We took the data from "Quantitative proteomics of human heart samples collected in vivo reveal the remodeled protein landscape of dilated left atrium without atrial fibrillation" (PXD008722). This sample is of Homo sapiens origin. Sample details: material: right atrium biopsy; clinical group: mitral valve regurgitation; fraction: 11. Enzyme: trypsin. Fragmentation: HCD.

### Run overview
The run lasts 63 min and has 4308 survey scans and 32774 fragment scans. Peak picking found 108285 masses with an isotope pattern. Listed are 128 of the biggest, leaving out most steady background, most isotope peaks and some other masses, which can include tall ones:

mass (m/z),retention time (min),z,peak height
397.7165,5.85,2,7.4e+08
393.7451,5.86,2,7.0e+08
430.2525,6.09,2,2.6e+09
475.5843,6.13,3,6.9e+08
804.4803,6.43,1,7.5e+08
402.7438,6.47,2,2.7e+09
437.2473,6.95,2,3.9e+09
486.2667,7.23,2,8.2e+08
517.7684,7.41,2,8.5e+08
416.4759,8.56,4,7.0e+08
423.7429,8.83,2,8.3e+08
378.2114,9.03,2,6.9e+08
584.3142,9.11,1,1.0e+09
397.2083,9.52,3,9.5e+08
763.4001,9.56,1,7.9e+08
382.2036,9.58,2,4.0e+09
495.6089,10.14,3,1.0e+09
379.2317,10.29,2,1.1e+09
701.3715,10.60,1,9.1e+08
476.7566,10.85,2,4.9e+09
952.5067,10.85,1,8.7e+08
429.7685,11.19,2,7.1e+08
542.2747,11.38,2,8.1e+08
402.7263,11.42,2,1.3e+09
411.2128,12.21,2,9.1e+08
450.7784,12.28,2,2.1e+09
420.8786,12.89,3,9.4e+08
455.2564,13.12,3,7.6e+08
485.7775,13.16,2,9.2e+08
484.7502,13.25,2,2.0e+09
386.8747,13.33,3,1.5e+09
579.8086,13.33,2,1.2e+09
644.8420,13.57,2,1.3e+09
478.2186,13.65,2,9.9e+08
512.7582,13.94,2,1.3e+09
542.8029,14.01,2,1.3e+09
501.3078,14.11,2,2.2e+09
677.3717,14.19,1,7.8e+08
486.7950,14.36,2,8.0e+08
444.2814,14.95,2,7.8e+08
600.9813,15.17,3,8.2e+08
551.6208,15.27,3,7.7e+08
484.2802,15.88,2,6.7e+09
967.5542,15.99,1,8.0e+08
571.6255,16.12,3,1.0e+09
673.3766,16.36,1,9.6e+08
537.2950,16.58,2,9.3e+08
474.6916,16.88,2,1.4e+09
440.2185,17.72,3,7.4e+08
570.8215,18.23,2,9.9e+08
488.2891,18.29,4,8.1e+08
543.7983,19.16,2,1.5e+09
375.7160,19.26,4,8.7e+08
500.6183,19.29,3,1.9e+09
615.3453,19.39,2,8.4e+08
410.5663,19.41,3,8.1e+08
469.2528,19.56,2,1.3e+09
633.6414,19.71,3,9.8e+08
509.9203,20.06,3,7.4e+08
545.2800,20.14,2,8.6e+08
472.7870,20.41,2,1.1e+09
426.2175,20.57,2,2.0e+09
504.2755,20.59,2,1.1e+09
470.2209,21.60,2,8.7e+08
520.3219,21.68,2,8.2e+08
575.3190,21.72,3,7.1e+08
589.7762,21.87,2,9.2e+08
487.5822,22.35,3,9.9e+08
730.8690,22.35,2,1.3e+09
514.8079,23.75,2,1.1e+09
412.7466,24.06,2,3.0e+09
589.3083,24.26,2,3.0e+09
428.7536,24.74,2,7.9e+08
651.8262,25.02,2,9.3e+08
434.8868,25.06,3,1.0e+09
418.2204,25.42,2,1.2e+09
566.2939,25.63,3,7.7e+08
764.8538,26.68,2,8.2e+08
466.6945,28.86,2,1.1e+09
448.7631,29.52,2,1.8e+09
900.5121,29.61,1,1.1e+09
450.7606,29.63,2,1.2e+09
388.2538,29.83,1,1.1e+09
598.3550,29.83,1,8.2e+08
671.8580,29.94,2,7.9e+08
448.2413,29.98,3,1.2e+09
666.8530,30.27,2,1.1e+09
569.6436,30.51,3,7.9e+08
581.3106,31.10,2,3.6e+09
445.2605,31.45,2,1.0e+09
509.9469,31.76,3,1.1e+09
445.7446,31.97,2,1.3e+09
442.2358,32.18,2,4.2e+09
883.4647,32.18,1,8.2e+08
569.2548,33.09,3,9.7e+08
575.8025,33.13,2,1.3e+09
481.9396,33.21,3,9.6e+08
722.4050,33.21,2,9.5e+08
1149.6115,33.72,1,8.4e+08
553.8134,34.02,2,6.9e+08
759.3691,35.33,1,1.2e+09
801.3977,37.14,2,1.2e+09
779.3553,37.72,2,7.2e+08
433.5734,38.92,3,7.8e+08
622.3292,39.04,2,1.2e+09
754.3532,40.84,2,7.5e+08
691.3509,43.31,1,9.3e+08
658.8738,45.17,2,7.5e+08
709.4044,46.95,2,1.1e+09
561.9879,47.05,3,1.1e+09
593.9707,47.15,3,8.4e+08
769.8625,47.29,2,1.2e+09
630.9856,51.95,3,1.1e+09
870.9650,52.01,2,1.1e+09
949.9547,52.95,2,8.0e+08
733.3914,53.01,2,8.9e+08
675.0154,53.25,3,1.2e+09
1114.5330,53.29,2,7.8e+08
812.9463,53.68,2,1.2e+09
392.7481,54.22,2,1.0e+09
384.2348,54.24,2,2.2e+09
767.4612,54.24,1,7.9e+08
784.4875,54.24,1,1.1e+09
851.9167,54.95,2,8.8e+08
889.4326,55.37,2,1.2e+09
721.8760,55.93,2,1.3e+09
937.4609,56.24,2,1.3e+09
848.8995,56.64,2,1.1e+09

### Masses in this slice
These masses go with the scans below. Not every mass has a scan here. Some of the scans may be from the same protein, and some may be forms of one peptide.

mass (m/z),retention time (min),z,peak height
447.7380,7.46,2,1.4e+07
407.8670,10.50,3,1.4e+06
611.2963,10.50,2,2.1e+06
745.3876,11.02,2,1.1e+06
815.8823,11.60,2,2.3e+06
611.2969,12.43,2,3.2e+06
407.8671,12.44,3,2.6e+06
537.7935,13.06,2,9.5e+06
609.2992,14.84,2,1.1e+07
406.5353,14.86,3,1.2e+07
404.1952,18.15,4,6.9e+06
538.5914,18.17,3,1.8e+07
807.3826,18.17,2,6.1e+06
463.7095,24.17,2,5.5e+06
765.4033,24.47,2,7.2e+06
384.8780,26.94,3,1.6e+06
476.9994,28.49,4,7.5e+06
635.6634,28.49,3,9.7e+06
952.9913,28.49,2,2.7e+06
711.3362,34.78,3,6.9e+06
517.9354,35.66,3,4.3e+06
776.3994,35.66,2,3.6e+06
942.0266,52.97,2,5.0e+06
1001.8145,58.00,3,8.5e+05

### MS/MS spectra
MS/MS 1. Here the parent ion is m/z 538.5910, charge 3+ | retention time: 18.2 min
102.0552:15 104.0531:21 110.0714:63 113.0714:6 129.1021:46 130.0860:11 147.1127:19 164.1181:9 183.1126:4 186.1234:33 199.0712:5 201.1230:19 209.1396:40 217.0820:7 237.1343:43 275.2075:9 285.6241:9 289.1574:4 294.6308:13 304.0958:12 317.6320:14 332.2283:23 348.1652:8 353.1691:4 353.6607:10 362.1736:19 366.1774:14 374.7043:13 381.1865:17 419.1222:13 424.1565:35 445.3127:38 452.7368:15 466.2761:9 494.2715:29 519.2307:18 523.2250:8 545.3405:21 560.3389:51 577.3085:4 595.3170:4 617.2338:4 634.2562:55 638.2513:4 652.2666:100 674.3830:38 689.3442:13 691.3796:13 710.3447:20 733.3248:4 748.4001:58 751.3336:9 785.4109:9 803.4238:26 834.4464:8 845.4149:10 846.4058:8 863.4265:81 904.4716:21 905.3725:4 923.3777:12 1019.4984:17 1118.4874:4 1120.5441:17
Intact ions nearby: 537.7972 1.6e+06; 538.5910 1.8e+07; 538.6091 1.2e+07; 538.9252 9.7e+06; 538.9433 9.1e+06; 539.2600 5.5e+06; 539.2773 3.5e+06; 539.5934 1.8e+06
Likeliest peptide: EVHGNDVDGMDLGKK
Confidence in the match: almost certain
Fragment assignments: 102.06 [a1], 104.05 [Imm-M], 110.07 [Imm-H], 129.10 [y1-H2O], 130.09 [y1-NH3], 147.11 [y1], 186.12 [int(GK)], 201.12 [a2], 275.21 [y2], 304.10 [int(DGM)], 317.63 [b6-H2O(2+)], 332.23 [y3], 348.17 [b3-H2O], 366.18 [b3], 374.70 [y7(2+)], 419.12 [int(DGMD)], 424.16 [int(HGND)], 445.31 [y4], 519.23 [b5-H2O], 560.34 [y5], 634.26 [b6-H2O], 652.27 [b6], 691.38 [y6], 733.32 [b7-H2O], 748.40 [y7], 751.33 [b7], 845.41 [y8-H2O], 846.41 [y8-NH3], 863.43 [y8], 905.37 [b9-H2O], 923.38 [b9]
Probable co-eluting peptide: HVSGITDTEEERIK (3+), giving 237.13 [b2], 381.19 [b4], 494.27 [b5], 545.34 [y4], 595.32 [b6], 674.38 [y5], 710.34 [b7], 803.42 [y6], 904.47 [y7], 1019.50 [y8], 1120.54 [y9]

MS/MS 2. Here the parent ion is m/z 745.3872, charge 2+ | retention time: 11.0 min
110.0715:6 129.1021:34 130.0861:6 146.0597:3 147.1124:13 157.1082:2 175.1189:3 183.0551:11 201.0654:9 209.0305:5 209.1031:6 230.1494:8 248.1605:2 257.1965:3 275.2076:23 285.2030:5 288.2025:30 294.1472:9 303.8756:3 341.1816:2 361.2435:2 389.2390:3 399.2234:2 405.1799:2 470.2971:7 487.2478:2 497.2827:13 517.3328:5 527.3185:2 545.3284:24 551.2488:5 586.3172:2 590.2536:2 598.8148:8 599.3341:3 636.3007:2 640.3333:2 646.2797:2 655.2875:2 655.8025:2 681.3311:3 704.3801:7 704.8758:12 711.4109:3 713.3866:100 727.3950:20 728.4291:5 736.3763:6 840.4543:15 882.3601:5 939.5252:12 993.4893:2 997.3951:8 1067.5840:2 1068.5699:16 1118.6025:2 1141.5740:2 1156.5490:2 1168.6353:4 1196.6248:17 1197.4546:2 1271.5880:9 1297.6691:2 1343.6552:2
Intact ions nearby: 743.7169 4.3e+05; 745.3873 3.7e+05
Likeliest peptide: RKPDTIEVQQ[+0.9840]M[+15.9949]K
Confidence in the match: more likely than not
Close rivals: RKPDTIEVQ[+0.9840]QM[+15.9949]K - less likely
Fragment assignments for the leading candidate: 129.10 [y1-H2O], 130.09 [y1-NH3], 147.11 [y1], 230.15 [y2-CH4SO], 285.20 [b2], 294.15 [y2], 341.18 [int(KPD)], 405.18 [y3-H2O], 487.25 [y4-CH4SO], 497.28 [b4], 551.25 [y4], 586.32 [y5-CH4SO], 598.81 [b10(2+)], 711.41 [b6], 713.39 [p-CH4SO(2+)], 736.38 [p-H2O(2+)], 840.45 [b7], 939.53 [b8], 993.49 [y8], 1067.58 [b9], 1141.57 [y10-CH4SO], 1168.64 [a10], 1196.62 [b10], 1343.66 [b11]

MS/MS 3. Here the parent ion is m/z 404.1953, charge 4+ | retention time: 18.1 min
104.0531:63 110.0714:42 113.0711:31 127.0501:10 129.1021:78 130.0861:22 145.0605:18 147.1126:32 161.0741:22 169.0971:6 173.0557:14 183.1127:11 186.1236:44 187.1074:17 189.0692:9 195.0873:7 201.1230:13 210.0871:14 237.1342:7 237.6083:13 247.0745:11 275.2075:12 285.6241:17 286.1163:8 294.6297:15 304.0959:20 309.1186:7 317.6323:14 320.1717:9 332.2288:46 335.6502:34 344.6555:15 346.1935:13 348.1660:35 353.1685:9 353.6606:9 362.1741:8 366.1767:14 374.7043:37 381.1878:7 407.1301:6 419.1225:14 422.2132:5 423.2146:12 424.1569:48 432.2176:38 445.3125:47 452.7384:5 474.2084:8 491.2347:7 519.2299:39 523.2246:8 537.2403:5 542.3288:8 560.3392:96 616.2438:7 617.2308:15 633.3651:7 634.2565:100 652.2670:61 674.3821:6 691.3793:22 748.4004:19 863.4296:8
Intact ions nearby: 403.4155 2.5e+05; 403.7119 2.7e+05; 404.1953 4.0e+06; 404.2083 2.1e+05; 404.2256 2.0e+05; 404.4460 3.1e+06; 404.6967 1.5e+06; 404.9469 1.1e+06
The same neutral mass as scan 1, in a different charge state and at about the same time. The peaks in common include scan 1's y2, y3, y4, y5, y6, y7, y7(2+) and y8.
Likeliest peptide: EVHGNDVDGMDLGKK
Confidence in the match: almost certain
Fragment assignments: 104.05 [Imm-M], 110.07 [Imm-H], 129.10 [y1-H2O], 130.09 [y1-NH3], 145.06 [int(DG-CO)], 147.11 [y1], 161.07 [int(GM-CO)], 173.06 [int(DG)], 186.12 [int(GK)], 189.07 [int(GM)], 195.09 [int(HG)], 201.12 [a2], 237.13 [int(VH)], 247.07 [int(MD)], 275.21 [y2], 304.10 [int(DGM)], 317.63 [b6-H2O(2+)], 332.23 [y3], 346.19 [y6(2+)], 348.17 [b3-H2O], 366.18 [b3], 374.70 [y7(2+)], 419.12 [int(DGMD)], 423.21 [y8-H2O(2+)], 424.16 [int(HGND)], 432.22 [y8(2+)], 445.31 [y4], 519.23 [b5-H2O], 537.24 [b5], 542.33 [y5-H2O], 560.34 [y5], 634.26 [b6-H2O], 652.27 [b6], 691.38 [y6], 748.40 [y7], 863.43 [y8]

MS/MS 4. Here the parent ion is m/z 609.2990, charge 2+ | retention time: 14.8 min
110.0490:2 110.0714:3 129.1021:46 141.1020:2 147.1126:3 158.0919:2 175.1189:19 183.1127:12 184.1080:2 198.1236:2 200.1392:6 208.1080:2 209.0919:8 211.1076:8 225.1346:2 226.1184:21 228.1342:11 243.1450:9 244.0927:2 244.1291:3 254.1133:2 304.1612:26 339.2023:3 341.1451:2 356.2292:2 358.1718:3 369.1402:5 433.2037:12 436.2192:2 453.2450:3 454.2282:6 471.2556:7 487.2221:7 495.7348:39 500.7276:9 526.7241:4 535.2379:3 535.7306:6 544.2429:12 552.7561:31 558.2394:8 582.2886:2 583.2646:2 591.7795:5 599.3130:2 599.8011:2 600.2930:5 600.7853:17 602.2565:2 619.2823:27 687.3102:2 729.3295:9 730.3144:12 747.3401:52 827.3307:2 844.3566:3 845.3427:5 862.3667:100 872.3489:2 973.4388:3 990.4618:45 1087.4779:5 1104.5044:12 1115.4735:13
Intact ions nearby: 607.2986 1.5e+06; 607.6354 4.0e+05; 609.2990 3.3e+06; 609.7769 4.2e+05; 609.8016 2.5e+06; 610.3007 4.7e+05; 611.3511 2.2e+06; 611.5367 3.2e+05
Likeliest peptide: LNKDQWEER
Confidence in the match: almost certain
Fragment assignments: 158.09 [y1-NH3], 175.12 [y1], 200.14 [a2], 211.11 [b2-NH3], 228.13 [b2], 243.15 [int(NK)], 244.09 [int(DQ)], 244.13 [int(KD)], 304.16 [y2], 339.20 [b3-NH3], 356.23 [b3], 358.17 [int(NKD)], 433.20 [y3], 453.25 [b4-H2O], 454.23 [b4-NH3], 471.26 [b4], 487.22 [y7-NH3(2+)], 495.73 [y7(2+)], 544.24 [y8-NH3(2+)], 552.76 [y8(2+)], 582.29 [b5-NH3], 599.31 [b5], 600.29 [p-H2O(2+)], 600.79 [p-NH3(2+)], 602.26 [y4-NH3], 619.28 [y4], 729.33 [y5-H2O], 730.31 [y5-NH3], 747.34 [y5], 844.36 [y6-H2O], 845.34 [y6-NH3], 862.37 [y6], 973.44 [y7-NH3], 990.46 [y7], 1087.48 [y8-NH3], 1104.50 [y8]

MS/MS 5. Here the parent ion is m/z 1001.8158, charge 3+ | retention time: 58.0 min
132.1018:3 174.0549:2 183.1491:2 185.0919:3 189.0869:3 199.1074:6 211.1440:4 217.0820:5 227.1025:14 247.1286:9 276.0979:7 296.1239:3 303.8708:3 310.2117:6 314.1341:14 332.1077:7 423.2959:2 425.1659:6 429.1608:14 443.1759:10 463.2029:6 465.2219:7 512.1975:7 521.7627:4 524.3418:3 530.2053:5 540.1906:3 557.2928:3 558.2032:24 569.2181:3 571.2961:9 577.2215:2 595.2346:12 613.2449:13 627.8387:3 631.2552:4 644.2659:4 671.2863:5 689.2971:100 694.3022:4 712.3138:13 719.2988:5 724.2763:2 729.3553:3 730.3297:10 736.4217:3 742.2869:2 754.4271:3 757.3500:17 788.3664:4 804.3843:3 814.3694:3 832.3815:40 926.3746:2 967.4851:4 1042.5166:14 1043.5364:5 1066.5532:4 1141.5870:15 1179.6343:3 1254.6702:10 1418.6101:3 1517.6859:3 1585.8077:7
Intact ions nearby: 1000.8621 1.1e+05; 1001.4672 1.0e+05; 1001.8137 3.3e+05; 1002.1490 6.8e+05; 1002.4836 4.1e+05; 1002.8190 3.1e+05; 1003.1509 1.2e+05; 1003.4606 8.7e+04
Likeliest peptide: GW[+31.9898]ISENIPIVITTEPTDDTTVPESEDL
Confidence in the match: about even
Fragment assignments: 132.10 [y1], 183.15 [int(IP-CO)], 189.09 [int(SE-CO)], 199.11 [int(PT)], 211.14 [int(IP)], 217.08 [int(SE)], 227.10 [int(EP)], 247.13 [y2], 276.10 [b2], 296.12 [int(PTD-H2O)], 310.21 [int(PIV)], 314.13 [int(PTD)], 332.11 [int(TDD)], 423.30 [int(IPIV)], 429.16 [int(PTDD)], 443.18 [int(EPTD)], 463.20 [y4], 524.34 [int(PIVIT)], 530.21 [int(PTDDT)], 558.20 [int(PESED)], 631.26 [int(PTDDTT)], 671.29 [y6-H2O], 689.30 [y6], 719.30 [b6], 788.37 [y7], 804.38 [a7], 814.37 [b7-H2O], 832.38 [b7], 1042.52 [b9], 1141.59 [b10], 1254.67 [b11], 1418.61 [y13], 1585.81 [b14]

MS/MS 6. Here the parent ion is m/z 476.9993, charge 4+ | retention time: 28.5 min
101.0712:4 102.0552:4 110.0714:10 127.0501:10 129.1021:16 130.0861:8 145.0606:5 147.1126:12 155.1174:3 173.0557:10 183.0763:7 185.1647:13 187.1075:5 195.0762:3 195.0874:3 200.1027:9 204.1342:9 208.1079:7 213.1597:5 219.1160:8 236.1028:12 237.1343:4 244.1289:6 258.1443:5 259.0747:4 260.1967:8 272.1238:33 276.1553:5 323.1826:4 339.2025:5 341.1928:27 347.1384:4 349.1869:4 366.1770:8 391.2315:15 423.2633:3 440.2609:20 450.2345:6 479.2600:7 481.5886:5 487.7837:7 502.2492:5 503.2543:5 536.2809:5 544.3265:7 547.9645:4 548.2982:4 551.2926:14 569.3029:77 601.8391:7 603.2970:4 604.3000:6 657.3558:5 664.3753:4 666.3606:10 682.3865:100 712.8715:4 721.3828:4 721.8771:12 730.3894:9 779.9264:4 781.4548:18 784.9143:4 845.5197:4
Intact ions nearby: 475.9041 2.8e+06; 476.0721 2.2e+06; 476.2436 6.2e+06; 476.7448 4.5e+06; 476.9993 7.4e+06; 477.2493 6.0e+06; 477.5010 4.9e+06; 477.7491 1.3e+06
Likeliest peptide: AQM[+15.9949]VQEDLEKTRAELK
Confidence in the match: almost certain
Fragment assignments: 101.07 [Imm-Q], 102.06 [Imm-E], 129.10 [y1-H2O], 130.09 [y1-NH3], 147.11 [y1], 183.08 [b2-NH3], 200.10 [b2], 260.20 [y2], 347.14 [b3], 423.26 [y7(2+)], 487.78 [y8(2+)], 544.33 [y9(2+)], 569.30 [y14(3+)], 601.84 [y10(2+)], 657.36 [y11-H2O(2+)], 666.36 [y11(2+)], 721.38 [y12-H2O(2+)], 721.88 [y12-NH3(2+)], 730.39 [y12(2+)], 779.93 [y13(2+)], 845.52 [y7]

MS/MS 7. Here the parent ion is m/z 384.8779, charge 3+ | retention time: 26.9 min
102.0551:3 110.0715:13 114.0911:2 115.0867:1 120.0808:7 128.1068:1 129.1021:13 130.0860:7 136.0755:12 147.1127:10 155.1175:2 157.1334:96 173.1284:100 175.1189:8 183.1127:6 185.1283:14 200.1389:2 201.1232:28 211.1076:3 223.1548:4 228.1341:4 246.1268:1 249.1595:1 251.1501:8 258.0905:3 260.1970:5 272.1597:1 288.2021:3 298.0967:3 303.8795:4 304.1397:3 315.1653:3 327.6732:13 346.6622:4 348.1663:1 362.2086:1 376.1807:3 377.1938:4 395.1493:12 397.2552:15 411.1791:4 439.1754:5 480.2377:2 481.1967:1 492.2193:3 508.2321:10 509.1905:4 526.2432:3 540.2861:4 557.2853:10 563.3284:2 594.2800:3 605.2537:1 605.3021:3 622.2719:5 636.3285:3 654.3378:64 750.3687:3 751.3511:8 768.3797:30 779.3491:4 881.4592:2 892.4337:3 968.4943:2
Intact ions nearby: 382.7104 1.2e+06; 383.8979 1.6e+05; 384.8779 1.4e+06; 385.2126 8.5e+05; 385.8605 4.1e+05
Likeliest peptide: AISLNPC[+57.0215]HLK
Confidence in the match: almost certain
Fragment assignments: 110.07 [Imm-H], 129.10 [y1-H2O], 130.09 [y1-NH3], 147.11 [y1], 157.13 [a2], 173.13 [int(IS-CO)], 183.11 [int(IS-H2O)], 185.13 [b2], 200.14 [int(LN-CO)], 201.12 [int(IS)], 223.15 [int(HL-CO)], 228.13 [int(LN)], 251.15 [int(HL)], 258.09 [int(PC[+57.0215])], 260.20 [y2], 272.16 [b3], 298.10 [int(C[+57.0215]H)], 315.17 [int(SLN)], 327.67 [y5(2+)], 376.18 [y6-NH3(2+)], 395.15 [int(PC[+57.0215]H)], 397.26 [y3], 411.18 [int(C[+57.0215]HL)], 508.23 [int(PC[+57.0215]HL)], 509.19 [int(NPC[+57.0215]H)], 557.29 [y4], 654.34 [y5], 751.35 [y6-NH3], 768.38 [y6], 881.46 [y7], 968.49 [y8]

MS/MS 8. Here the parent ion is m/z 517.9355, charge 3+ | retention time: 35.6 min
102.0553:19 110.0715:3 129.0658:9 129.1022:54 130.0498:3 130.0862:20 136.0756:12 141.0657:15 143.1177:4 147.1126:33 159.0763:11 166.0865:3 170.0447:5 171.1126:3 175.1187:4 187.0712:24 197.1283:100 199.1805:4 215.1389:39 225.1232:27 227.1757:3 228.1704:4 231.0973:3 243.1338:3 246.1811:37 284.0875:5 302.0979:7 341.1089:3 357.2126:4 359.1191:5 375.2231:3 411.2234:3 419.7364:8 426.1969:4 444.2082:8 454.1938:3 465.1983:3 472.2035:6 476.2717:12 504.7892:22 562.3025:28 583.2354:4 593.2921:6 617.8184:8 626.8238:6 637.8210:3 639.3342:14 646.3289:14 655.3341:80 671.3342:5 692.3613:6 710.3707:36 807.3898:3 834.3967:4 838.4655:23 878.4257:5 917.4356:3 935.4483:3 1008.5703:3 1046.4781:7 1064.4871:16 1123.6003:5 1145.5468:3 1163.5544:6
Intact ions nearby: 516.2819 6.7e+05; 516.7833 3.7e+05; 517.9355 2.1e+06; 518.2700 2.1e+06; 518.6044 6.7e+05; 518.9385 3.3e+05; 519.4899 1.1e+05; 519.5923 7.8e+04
Likeliest peptide: ELGEDGLKAYTEVK
Confidence in the match: almost certain
Fragment assignments: 102.06 [a1], 129.10 [y1-H2O], 130.09 [y1-NH3], 136.08 [Imm-Y], 143.12 [int(LG-CO)], 147.11 [y1], 159.08 [int(GE-CO)], 171.11 [int(LG)], 187.07 [int(GE)], 215.14 [a2], 225.12 [b2-H2O], 228.17 [y2-H2O], 231.10 [int(TE)], 243.13 [b2], 246.18 [y2], 284.09 [int(GED-H2O)], 302.10 [int(GED)], 357.21 [y3-H2O], 359.12 [int(GEDG)], 375.22 [y3], 411.22 [y7-NH3(2+)], 419.74 [y7(2+)], 465.20 [int(AYTE)], 476.27 [y4], 504.79 [y9(2+)], 562.30 [y10(2+)], 583.24 [b6-H2O], 617.82 [y11-H2O(2+)], 626.82 [y11(2+)], 639.33 [y5], 646.33 [y12-H2O(2+)], 655.33 [y12(2+)], 692.36 [y6-H2O], 710.37 [y6], 838.47 [y7], 1008.57 [y9], 1123.60 [y10]

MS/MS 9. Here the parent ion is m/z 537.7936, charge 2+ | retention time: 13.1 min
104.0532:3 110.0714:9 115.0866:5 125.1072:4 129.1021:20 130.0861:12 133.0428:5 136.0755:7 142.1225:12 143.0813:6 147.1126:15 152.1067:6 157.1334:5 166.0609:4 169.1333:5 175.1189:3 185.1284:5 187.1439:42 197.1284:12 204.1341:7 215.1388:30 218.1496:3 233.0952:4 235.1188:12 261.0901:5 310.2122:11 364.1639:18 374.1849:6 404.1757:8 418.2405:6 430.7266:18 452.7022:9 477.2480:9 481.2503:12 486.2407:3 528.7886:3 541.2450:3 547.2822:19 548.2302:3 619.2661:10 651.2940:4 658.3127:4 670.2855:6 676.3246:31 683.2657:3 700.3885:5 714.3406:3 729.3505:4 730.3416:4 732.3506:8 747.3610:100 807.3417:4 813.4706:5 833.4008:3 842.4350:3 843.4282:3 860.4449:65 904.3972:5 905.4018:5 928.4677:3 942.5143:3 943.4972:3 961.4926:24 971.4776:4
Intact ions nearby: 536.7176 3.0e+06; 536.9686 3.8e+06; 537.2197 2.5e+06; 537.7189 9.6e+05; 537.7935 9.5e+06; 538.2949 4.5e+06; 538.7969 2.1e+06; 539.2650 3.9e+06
Likeliest peptide: LTIAEERDK
Confidence in the match: almost certain
Fragment assignments: 129.10 [y1-H2O], 130.09 [y1-NH3], 147.11 [y1], 157.13 [int(IA-CO)], 185.13 [int(IA)], 187.14 [a2], 197.13 [b2-H2O], 215.14 [b2], 310.21 [b3-H2O], 374.18 [y6(2+)], 418.24 [y3], 430.73 [y7(2+)], 481.25 [y8(2+)], 528.79 [p-H2O(2+)], 547.28 [y4], 658.31 [y5-H2O], 676.32 [y5], 729.35 [y6-H2O], 730.34 [y6-NH3], 747.36 [y6], 842.44 [y7-H2O], 860.44 [y7], 928.47 [b8], 961.49 [y8]

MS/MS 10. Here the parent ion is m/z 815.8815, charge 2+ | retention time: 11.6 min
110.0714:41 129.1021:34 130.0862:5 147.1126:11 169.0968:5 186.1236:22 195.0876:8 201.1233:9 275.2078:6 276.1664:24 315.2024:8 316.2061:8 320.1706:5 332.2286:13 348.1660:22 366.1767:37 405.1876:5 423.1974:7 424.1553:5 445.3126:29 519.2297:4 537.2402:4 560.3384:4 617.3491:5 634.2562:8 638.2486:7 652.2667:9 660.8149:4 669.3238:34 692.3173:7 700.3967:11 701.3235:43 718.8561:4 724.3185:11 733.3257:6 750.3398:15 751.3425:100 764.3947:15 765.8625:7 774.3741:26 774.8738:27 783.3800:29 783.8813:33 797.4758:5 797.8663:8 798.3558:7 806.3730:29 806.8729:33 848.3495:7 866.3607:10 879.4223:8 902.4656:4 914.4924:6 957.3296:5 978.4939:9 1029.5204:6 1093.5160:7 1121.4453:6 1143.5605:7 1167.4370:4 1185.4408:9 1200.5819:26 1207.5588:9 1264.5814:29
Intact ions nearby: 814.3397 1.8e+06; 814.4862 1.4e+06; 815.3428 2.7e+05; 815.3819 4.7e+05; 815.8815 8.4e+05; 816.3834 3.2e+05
Likeliest peptide: EVHGNDVDGM[+15.9949]DLGKK via the M+1 peak
Confidence in the match: almost certain
Fragment assignments: 110.07 [Imm-H], 129.10 [y1-H2O], 130.09 [y1-NH3], 147.11 [y1], 186.12 [int(GK)], 195.09 [int(HG)], 201.12 [a2], 275.21 [y2], 315.20 [y3-NH3], 332.23 [y3], 348.17 [b3-H2O], 366.18 [b3], 405.19 [b4-H2O], 423.20 [b4], 424.16 [int(HGND)], 445.31 [y4], 519.23 [b5-H2O], 537.24 [b5], 560.34 [y5], 634.26 [b6-H2O], 652.27 [b6], 669.32 [y13-CH4SO(2+)], 692.32 [y13-H2O(2+)], 700.40 [y7-CH4SO], 701.32 [y13(2+)], 733.33 [b7-H2O], 751.34 [b7], 764.39 [y7], 783.38 [p-CH4SO(2+)], 783.88 [p-CH4SO(2+) iso1], 806.37 [p-H2O(2+)], 806.87 [p-NH3(2+)], 848.35 [b8-H2O], 866.36 [b8], 879.42 [y8], 914.49 [y9-CH4SO], 978.49 [y9], 1029.52 [y10-CH4SO], 1093.52 [y10], 1121.45 [b11-CH4SO], 1143.56 [y11-CH4SO], 1167.44 [b11-H2O], 1185.44 [b11], 1200.58 [y12-CH4SO], 1207.56 [y11], 1264.58 [y12]

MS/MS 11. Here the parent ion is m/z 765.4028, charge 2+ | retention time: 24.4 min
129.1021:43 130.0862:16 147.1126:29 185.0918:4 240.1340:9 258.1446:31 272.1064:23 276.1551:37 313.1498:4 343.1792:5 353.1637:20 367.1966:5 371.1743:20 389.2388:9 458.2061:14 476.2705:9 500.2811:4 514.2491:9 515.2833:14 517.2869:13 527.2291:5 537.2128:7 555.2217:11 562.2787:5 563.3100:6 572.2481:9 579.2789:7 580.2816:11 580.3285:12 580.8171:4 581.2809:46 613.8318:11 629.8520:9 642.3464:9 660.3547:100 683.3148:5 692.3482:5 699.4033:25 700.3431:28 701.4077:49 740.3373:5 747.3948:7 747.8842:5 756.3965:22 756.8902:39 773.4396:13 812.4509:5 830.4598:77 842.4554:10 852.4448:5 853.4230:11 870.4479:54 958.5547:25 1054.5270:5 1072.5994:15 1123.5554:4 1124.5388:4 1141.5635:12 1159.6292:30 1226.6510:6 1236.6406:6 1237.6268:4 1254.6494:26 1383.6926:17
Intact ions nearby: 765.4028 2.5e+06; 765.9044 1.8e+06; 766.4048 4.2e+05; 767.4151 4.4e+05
Likeliest peptide: C[+39.9949]KVSNKGLPSSIEK
Confidence in the match: more likely than not
Fragment assignments: 129.10 [y1-H2O], 130.09 [y1-NH3], 147.11 [y1], 185.09 [int(PS)], 258.14 [y2-H2O], 272.11 [b2], 276.16 [y2], 343.18 [a3], 353.16 [b3-H2O], 371.17 [b3], 389.24 [y3], 458.21 [b4], 476.27 [y4], 514.25 [int(PSSIE)], 555.22 [b5-NH3], 562.28 [b11-H2O(2+)], 572.25 [b5], 629.85 [y12(2+)], 642.35 [y6-H2O], 660.35 [y6], 683.31 [b6-NH3], 692.35 [b13(2+)], 700.34 [b6], 740.34 [b7-NH3], 756.40 [p-H2O(2+)], 756.89 [p-NH3(2+)], 773.44 [y7], 812.45 [y8-H2O], 830.46 [y8], 842.46 [a8], 852.44 [b8-H2O], 853.42 [b8-NH3], 870.45 [b8], 958.55 [y9], 1054.53 [b10], 1072.60 [y10], 1123.56 [b11-H2O], 1124.54 [b11-NH3], 1141.56 [b11], 1159.63 [y11], 1226.65 [a12], 1236.64 [b12-H2O], 1237.63 [b12-NH3], 1254.65 [b12], 1383.69 [b13]

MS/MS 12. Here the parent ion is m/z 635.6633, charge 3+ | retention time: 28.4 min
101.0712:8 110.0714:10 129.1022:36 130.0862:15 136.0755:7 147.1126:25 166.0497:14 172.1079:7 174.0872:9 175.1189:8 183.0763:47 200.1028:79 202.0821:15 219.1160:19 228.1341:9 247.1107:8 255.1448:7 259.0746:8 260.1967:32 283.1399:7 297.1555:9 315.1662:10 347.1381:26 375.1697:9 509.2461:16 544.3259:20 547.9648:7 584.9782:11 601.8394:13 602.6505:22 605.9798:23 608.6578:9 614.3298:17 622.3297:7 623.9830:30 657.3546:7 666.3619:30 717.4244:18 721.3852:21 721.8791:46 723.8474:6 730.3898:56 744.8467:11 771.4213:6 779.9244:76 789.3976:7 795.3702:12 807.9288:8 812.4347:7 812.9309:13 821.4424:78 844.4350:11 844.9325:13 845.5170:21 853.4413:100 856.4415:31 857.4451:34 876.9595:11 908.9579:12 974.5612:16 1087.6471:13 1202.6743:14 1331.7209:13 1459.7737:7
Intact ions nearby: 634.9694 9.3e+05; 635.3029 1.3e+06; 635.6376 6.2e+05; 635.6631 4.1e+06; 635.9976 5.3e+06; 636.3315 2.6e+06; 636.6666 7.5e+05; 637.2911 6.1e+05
The same neutral mass as scan 6, at another charge and at about the same time. The peaks in common include that scan's y1, y2, y7, y9(2+), y10(2+), y11(2+), y12(2+) and y13(2+).
Likeliest peptide: AQM[+15.9949]VQEDLEKTRAELK
Confidence in the match: almost certain
Fragment assignments: 101.07 [Imm-Q], 129.10 [y1-H2O], 130.09 [y1-NH3], 147.11 [y1], 172.11 [a2], 183.08 [b2-NH3], 200.10 [b2], 219.12 [int(M[+15.9949]V-CO)], 228.13 [int(VQ)], 247.11 [int(M[+15.9949]V)], 260.20 [y2], 283.14 [b3-CH4SO], 347.14 [b3], 375.17 [int(QM[+15.9949]V)], 544.33 [y9(2+)], 601.84 [y10(2+)], 614.33 [p-CH4SO(3+)], 657.35 [y11-H2O(2+)], 666.36 [y11(2+)], 717.42 [y6], 721.39 [y12-H2O(2+)], 721.88 [y12-NH3(2+)], 730.39 [y12(2+)], 779.92 [y13(2+)], 821.44 [y14-CH4SO(2+)], 844.44 [y14-H2O(2+)], 844.93 [y14-NH3(2+)], 845.52 [y7], 853.44 [y14(2+)], 908.96 [y15-NH3(2+)], 974.56 [y8], 1087.65 [y9], 1202.67 [y10], 1331.72 [y11], 1459.77 [y12]

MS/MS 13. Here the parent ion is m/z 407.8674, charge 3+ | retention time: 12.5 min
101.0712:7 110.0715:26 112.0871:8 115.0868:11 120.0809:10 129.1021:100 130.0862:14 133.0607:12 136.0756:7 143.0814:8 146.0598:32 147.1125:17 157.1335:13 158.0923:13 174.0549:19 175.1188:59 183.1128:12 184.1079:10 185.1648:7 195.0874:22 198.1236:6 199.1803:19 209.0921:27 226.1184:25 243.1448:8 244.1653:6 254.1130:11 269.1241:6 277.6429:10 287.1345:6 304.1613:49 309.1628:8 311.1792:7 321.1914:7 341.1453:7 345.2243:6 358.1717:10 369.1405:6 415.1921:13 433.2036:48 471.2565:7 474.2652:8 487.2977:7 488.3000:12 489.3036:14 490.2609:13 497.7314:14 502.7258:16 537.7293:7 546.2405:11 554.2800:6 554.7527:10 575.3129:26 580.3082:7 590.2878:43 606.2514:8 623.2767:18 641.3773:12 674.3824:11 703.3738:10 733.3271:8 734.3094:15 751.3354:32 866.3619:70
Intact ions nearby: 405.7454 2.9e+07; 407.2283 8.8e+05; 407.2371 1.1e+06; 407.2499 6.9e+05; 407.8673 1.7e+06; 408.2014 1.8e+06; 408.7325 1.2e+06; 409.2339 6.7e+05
Against scan 4, this peptide measures about 4.00 Da heavier. Shared peaks include scan 4's b4, y1, y2 and y3. Moved by the same mass, divided by the ion's charge: that scan's y4 to 623.28, y5 to 751.34, y6 to 866.36, y7(2+) to 497.73, y8(2+) to 554.75.
Likeliest peptide: LNKDQW[+3.9949]EER
Confidence in the match: highly likely
Fragment assignments: 101.07 [Imm-Q], 112.09 [Imm-R-NH3], 158.09 [y1-NH3], 175.12 [y1], 287.13 [y2-NH3], 304.16 [y2], 358.17 [int(NKD)], 415.19 [y3-H2O], 433.20 [y3], 471.26 [b4], 497.73 [y7(2+)], 546.24 [y8-NH3(2+)], 554.75 [y8(2+)], 606.25 [y4-NH3], 623.28 [y4], 733.33 [y5-H2O], 734.31 [y5-NH3], 751.34 [y5], 866.36 [y6]

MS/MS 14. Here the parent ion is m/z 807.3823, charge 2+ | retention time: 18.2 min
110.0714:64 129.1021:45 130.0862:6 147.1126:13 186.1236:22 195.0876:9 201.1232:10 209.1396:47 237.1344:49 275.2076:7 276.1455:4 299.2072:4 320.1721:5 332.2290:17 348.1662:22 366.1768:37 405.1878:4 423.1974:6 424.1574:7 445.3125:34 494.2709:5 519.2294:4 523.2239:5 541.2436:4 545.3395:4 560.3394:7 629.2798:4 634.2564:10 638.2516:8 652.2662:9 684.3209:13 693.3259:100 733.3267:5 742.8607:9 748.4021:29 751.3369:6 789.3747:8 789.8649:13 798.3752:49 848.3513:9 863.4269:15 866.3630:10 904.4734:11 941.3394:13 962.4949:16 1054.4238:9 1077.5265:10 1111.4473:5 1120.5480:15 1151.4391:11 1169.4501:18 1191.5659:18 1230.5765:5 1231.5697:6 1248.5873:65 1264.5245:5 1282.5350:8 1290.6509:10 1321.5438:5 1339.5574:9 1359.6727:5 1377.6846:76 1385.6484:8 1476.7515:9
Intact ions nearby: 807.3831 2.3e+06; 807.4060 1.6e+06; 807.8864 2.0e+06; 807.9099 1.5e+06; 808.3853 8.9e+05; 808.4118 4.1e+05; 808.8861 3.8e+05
Same neutral mass as scan 1, in a different charge state and at about the same time. Recurring here: scan 1's b7, y1, y2, y3, y4, y5, y7 and y8.
Likeliest peptide: EVHGNDVDGMDLGKK
Confidence in the match: almost certain
Fragment assignments: 110.07 [Imm-H], 129.10 [y1-H2O], 130.09 [y1-NH3], 147.11 [y1], 186.12 [int(GK)], 195.09 [int(HG)], 201.12 [a2], 275.21 [y2], 299.21 [int(LGK)], 332.23 [y3], 348.17 [b3-H2O], 366.18 [b3], 405.19 [b4-H2O], 423.20 [b4], 424.16 [int(HGND)], 445.31 [y4], 519.23 [b5-H2O], 560.34 [y5], 634.26 [b6-H2O], 652.27 [b6], 684.32 [y13-H2O(2+)], 693.33 [y13(2+)], 733.33 [b7-H2O], 742.86 [y14(2+)], 748.40 [y7], 751.34 [b7], 798.38 [p-H2O(2+)], 848.35 [b8-H2O], 863.43 [y8], 866.36 [b8], 962.49 [y9], 1054.42 [b10], 1077.53 [y10], 1151.44 [b11-H2O], 1169.45 [b11], 1191.57 [y11], 1230.58 [y12-H2O], 1231.57 [y12-NH3], 1248.59 [y12], 1264.52 [b12-H2O], 1282.54 [b12], 1321.54 [b13-H2O], 1339.56 [b13], 1385.65 [y13]
Probable co-eluting peptide: HVSGITDTEEERIK (2+), giving 237.13 [b2], 494.27 [b5], 545.34 [y4], 904.47 [y7], 1120.55 [y9], 1290.65 [y11], 1377.68 [y12], 1476.75 [y13]

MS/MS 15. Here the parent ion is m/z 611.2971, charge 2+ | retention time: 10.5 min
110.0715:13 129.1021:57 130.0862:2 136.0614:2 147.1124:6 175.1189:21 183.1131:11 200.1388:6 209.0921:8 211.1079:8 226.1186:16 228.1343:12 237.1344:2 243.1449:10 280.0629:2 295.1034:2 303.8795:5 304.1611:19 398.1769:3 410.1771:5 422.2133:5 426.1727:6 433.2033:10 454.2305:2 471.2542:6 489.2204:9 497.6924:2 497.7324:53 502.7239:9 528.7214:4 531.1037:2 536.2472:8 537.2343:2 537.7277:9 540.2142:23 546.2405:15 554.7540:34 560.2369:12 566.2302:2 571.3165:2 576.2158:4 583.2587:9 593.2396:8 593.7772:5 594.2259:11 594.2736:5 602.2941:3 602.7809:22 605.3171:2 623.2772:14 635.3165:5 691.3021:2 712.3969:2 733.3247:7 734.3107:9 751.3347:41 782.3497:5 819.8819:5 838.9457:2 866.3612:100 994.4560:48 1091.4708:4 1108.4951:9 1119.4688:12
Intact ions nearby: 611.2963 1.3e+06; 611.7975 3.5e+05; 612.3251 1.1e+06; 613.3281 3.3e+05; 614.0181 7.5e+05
Same neutral mass as scan 13, in a different charge state, but 2 min earlier. Recurring here: scan 13's y1, y2, y3, y4, y5, y6, y7(2+) and y8(2+).
Likeliest peptide: LNKDQW[+3.9949]EER
Confidence in the match: highly likely
Fragment assignments: 175.12 [y1], 200.14 [a2], 211.11 [b2-NH3], 228.13 [b2], 243.14 [int(NK)], 304.16 [y2], 433.20 [y3], 454.23 [b4-NH3], 471.25 [b4], 489.22 [y7-NH3(2+)], 497.73 [y7(2+)], 546.24 [y8-NH3(2+)], 554.75 [y8(2+)], 602.29 [p-H2O(2+)], 602.78 [p-NH3(2+)], 623.28 [y4], 733.32 [y5-H2O], 734.31 [y5-NH3], 751.33 [y5], 866.36 [y6], 994.46 [y7], 1091.47 [y8-NH3], 1108.50 [y8]

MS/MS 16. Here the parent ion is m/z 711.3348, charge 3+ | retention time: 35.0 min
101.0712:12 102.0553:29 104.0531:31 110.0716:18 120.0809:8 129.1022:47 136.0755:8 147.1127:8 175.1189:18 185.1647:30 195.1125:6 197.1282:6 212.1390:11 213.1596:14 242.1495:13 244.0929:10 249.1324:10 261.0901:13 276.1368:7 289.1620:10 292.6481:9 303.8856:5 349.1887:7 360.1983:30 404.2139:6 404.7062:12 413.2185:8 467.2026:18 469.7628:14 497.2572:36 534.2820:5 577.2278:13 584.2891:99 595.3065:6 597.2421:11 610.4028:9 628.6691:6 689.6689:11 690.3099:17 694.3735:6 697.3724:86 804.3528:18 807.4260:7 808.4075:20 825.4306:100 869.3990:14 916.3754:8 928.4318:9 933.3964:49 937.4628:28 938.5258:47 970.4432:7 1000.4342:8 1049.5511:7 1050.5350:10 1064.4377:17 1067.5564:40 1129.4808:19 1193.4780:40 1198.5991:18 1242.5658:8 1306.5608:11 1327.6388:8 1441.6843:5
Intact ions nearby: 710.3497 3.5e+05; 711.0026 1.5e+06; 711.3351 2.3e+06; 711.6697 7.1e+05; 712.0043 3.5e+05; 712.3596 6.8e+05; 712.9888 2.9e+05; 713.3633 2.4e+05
Likeliest peptide: none found
A peptide near this m/z would explain some peaks: KM[+15.9949]EGDLNEMEIQLSHANR (3+), giving 175.12 [y1], 276.14 [b2], 289.16 [y2], 360.20 [y3], 497.26 [y4], 577.23 [b5], 584.29 [y5], 690.31 [b6], 697.37 [y6], 804.35 [b7], 825.43 [y7], 933.40 [b8], 1064.44 [b9], 1067.56 [y9], 1193.48 [b10], 1198.60 [y10], 1306.56 [b11], 1327.64 [y11], 1441.68 [y12]

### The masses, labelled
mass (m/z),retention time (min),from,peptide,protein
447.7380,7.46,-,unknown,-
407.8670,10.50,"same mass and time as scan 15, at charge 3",LNKDQW[+3.9949]EER,MSN
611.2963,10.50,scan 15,LNKDQW[+3.9949]EER,MSN
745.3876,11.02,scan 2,RKPDTIEVQQ[+0.9840]M[+15.9949]K (site uncertain),MSN (or a close relative)
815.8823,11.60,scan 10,EVHGNDVDGM[+15.9949]DLGKK via the M+1 peak,MYOZ2
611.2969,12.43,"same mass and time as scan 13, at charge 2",LNKDQW[+3.9949]EER,MSN
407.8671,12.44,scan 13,LNKDQW[+3.9949]EER,MSN
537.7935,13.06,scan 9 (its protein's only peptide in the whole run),LTIAEERDK,RPS4X (or a close relative) (rests on one peptide)
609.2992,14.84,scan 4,LNKDQWEER,MSN
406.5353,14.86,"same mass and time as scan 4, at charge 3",LNKDQWEER,MSN
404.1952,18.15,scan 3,EVHGNDVDGMDLGKK,MYOZ2
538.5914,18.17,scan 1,EVHGNDVDGMDLGKK,MYOZ2
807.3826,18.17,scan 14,EVHGNDVDGMDLGKK,MYOZ2
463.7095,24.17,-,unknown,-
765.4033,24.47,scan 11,C[+39.9949]KVSNKGLPSSIEK (uncertain),"IGHG4, if the peptide is right"
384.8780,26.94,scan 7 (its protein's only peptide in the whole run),AISLNPC[+57.0215]HLK,WDTC1 (rests on one peptide)
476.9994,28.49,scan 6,AQM[+15.9949]VQEDLEKTRAELK,MSN
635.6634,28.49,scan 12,AQM[+15.9949]VQEDLEKTRAELK,MSN
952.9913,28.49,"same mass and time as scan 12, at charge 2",AQM[+15.9949]VQEDLEKTRAELK,MSN
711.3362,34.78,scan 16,unknown,-
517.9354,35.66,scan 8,ELGEDGLKAYTEVK,ALDH1B1
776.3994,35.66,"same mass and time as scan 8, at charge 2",ELGEDGLKAYTEVK,ALDH1B1
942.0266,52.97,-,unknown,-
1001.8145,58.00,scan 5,GW[+31.9898]ISENIPIVITTEPTDDTTVPESEDL (only a guess),"MYOZ2, if the peptide is right"

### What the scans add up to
- Scans 2, 4, 6, 12, 13 and 15: 3 peptides of Moesin (MSN, P26038). These scans cover residues 163-171, 295-306 and 449-464 of its 577 residues. 1 of the peptides could also come from a close relative.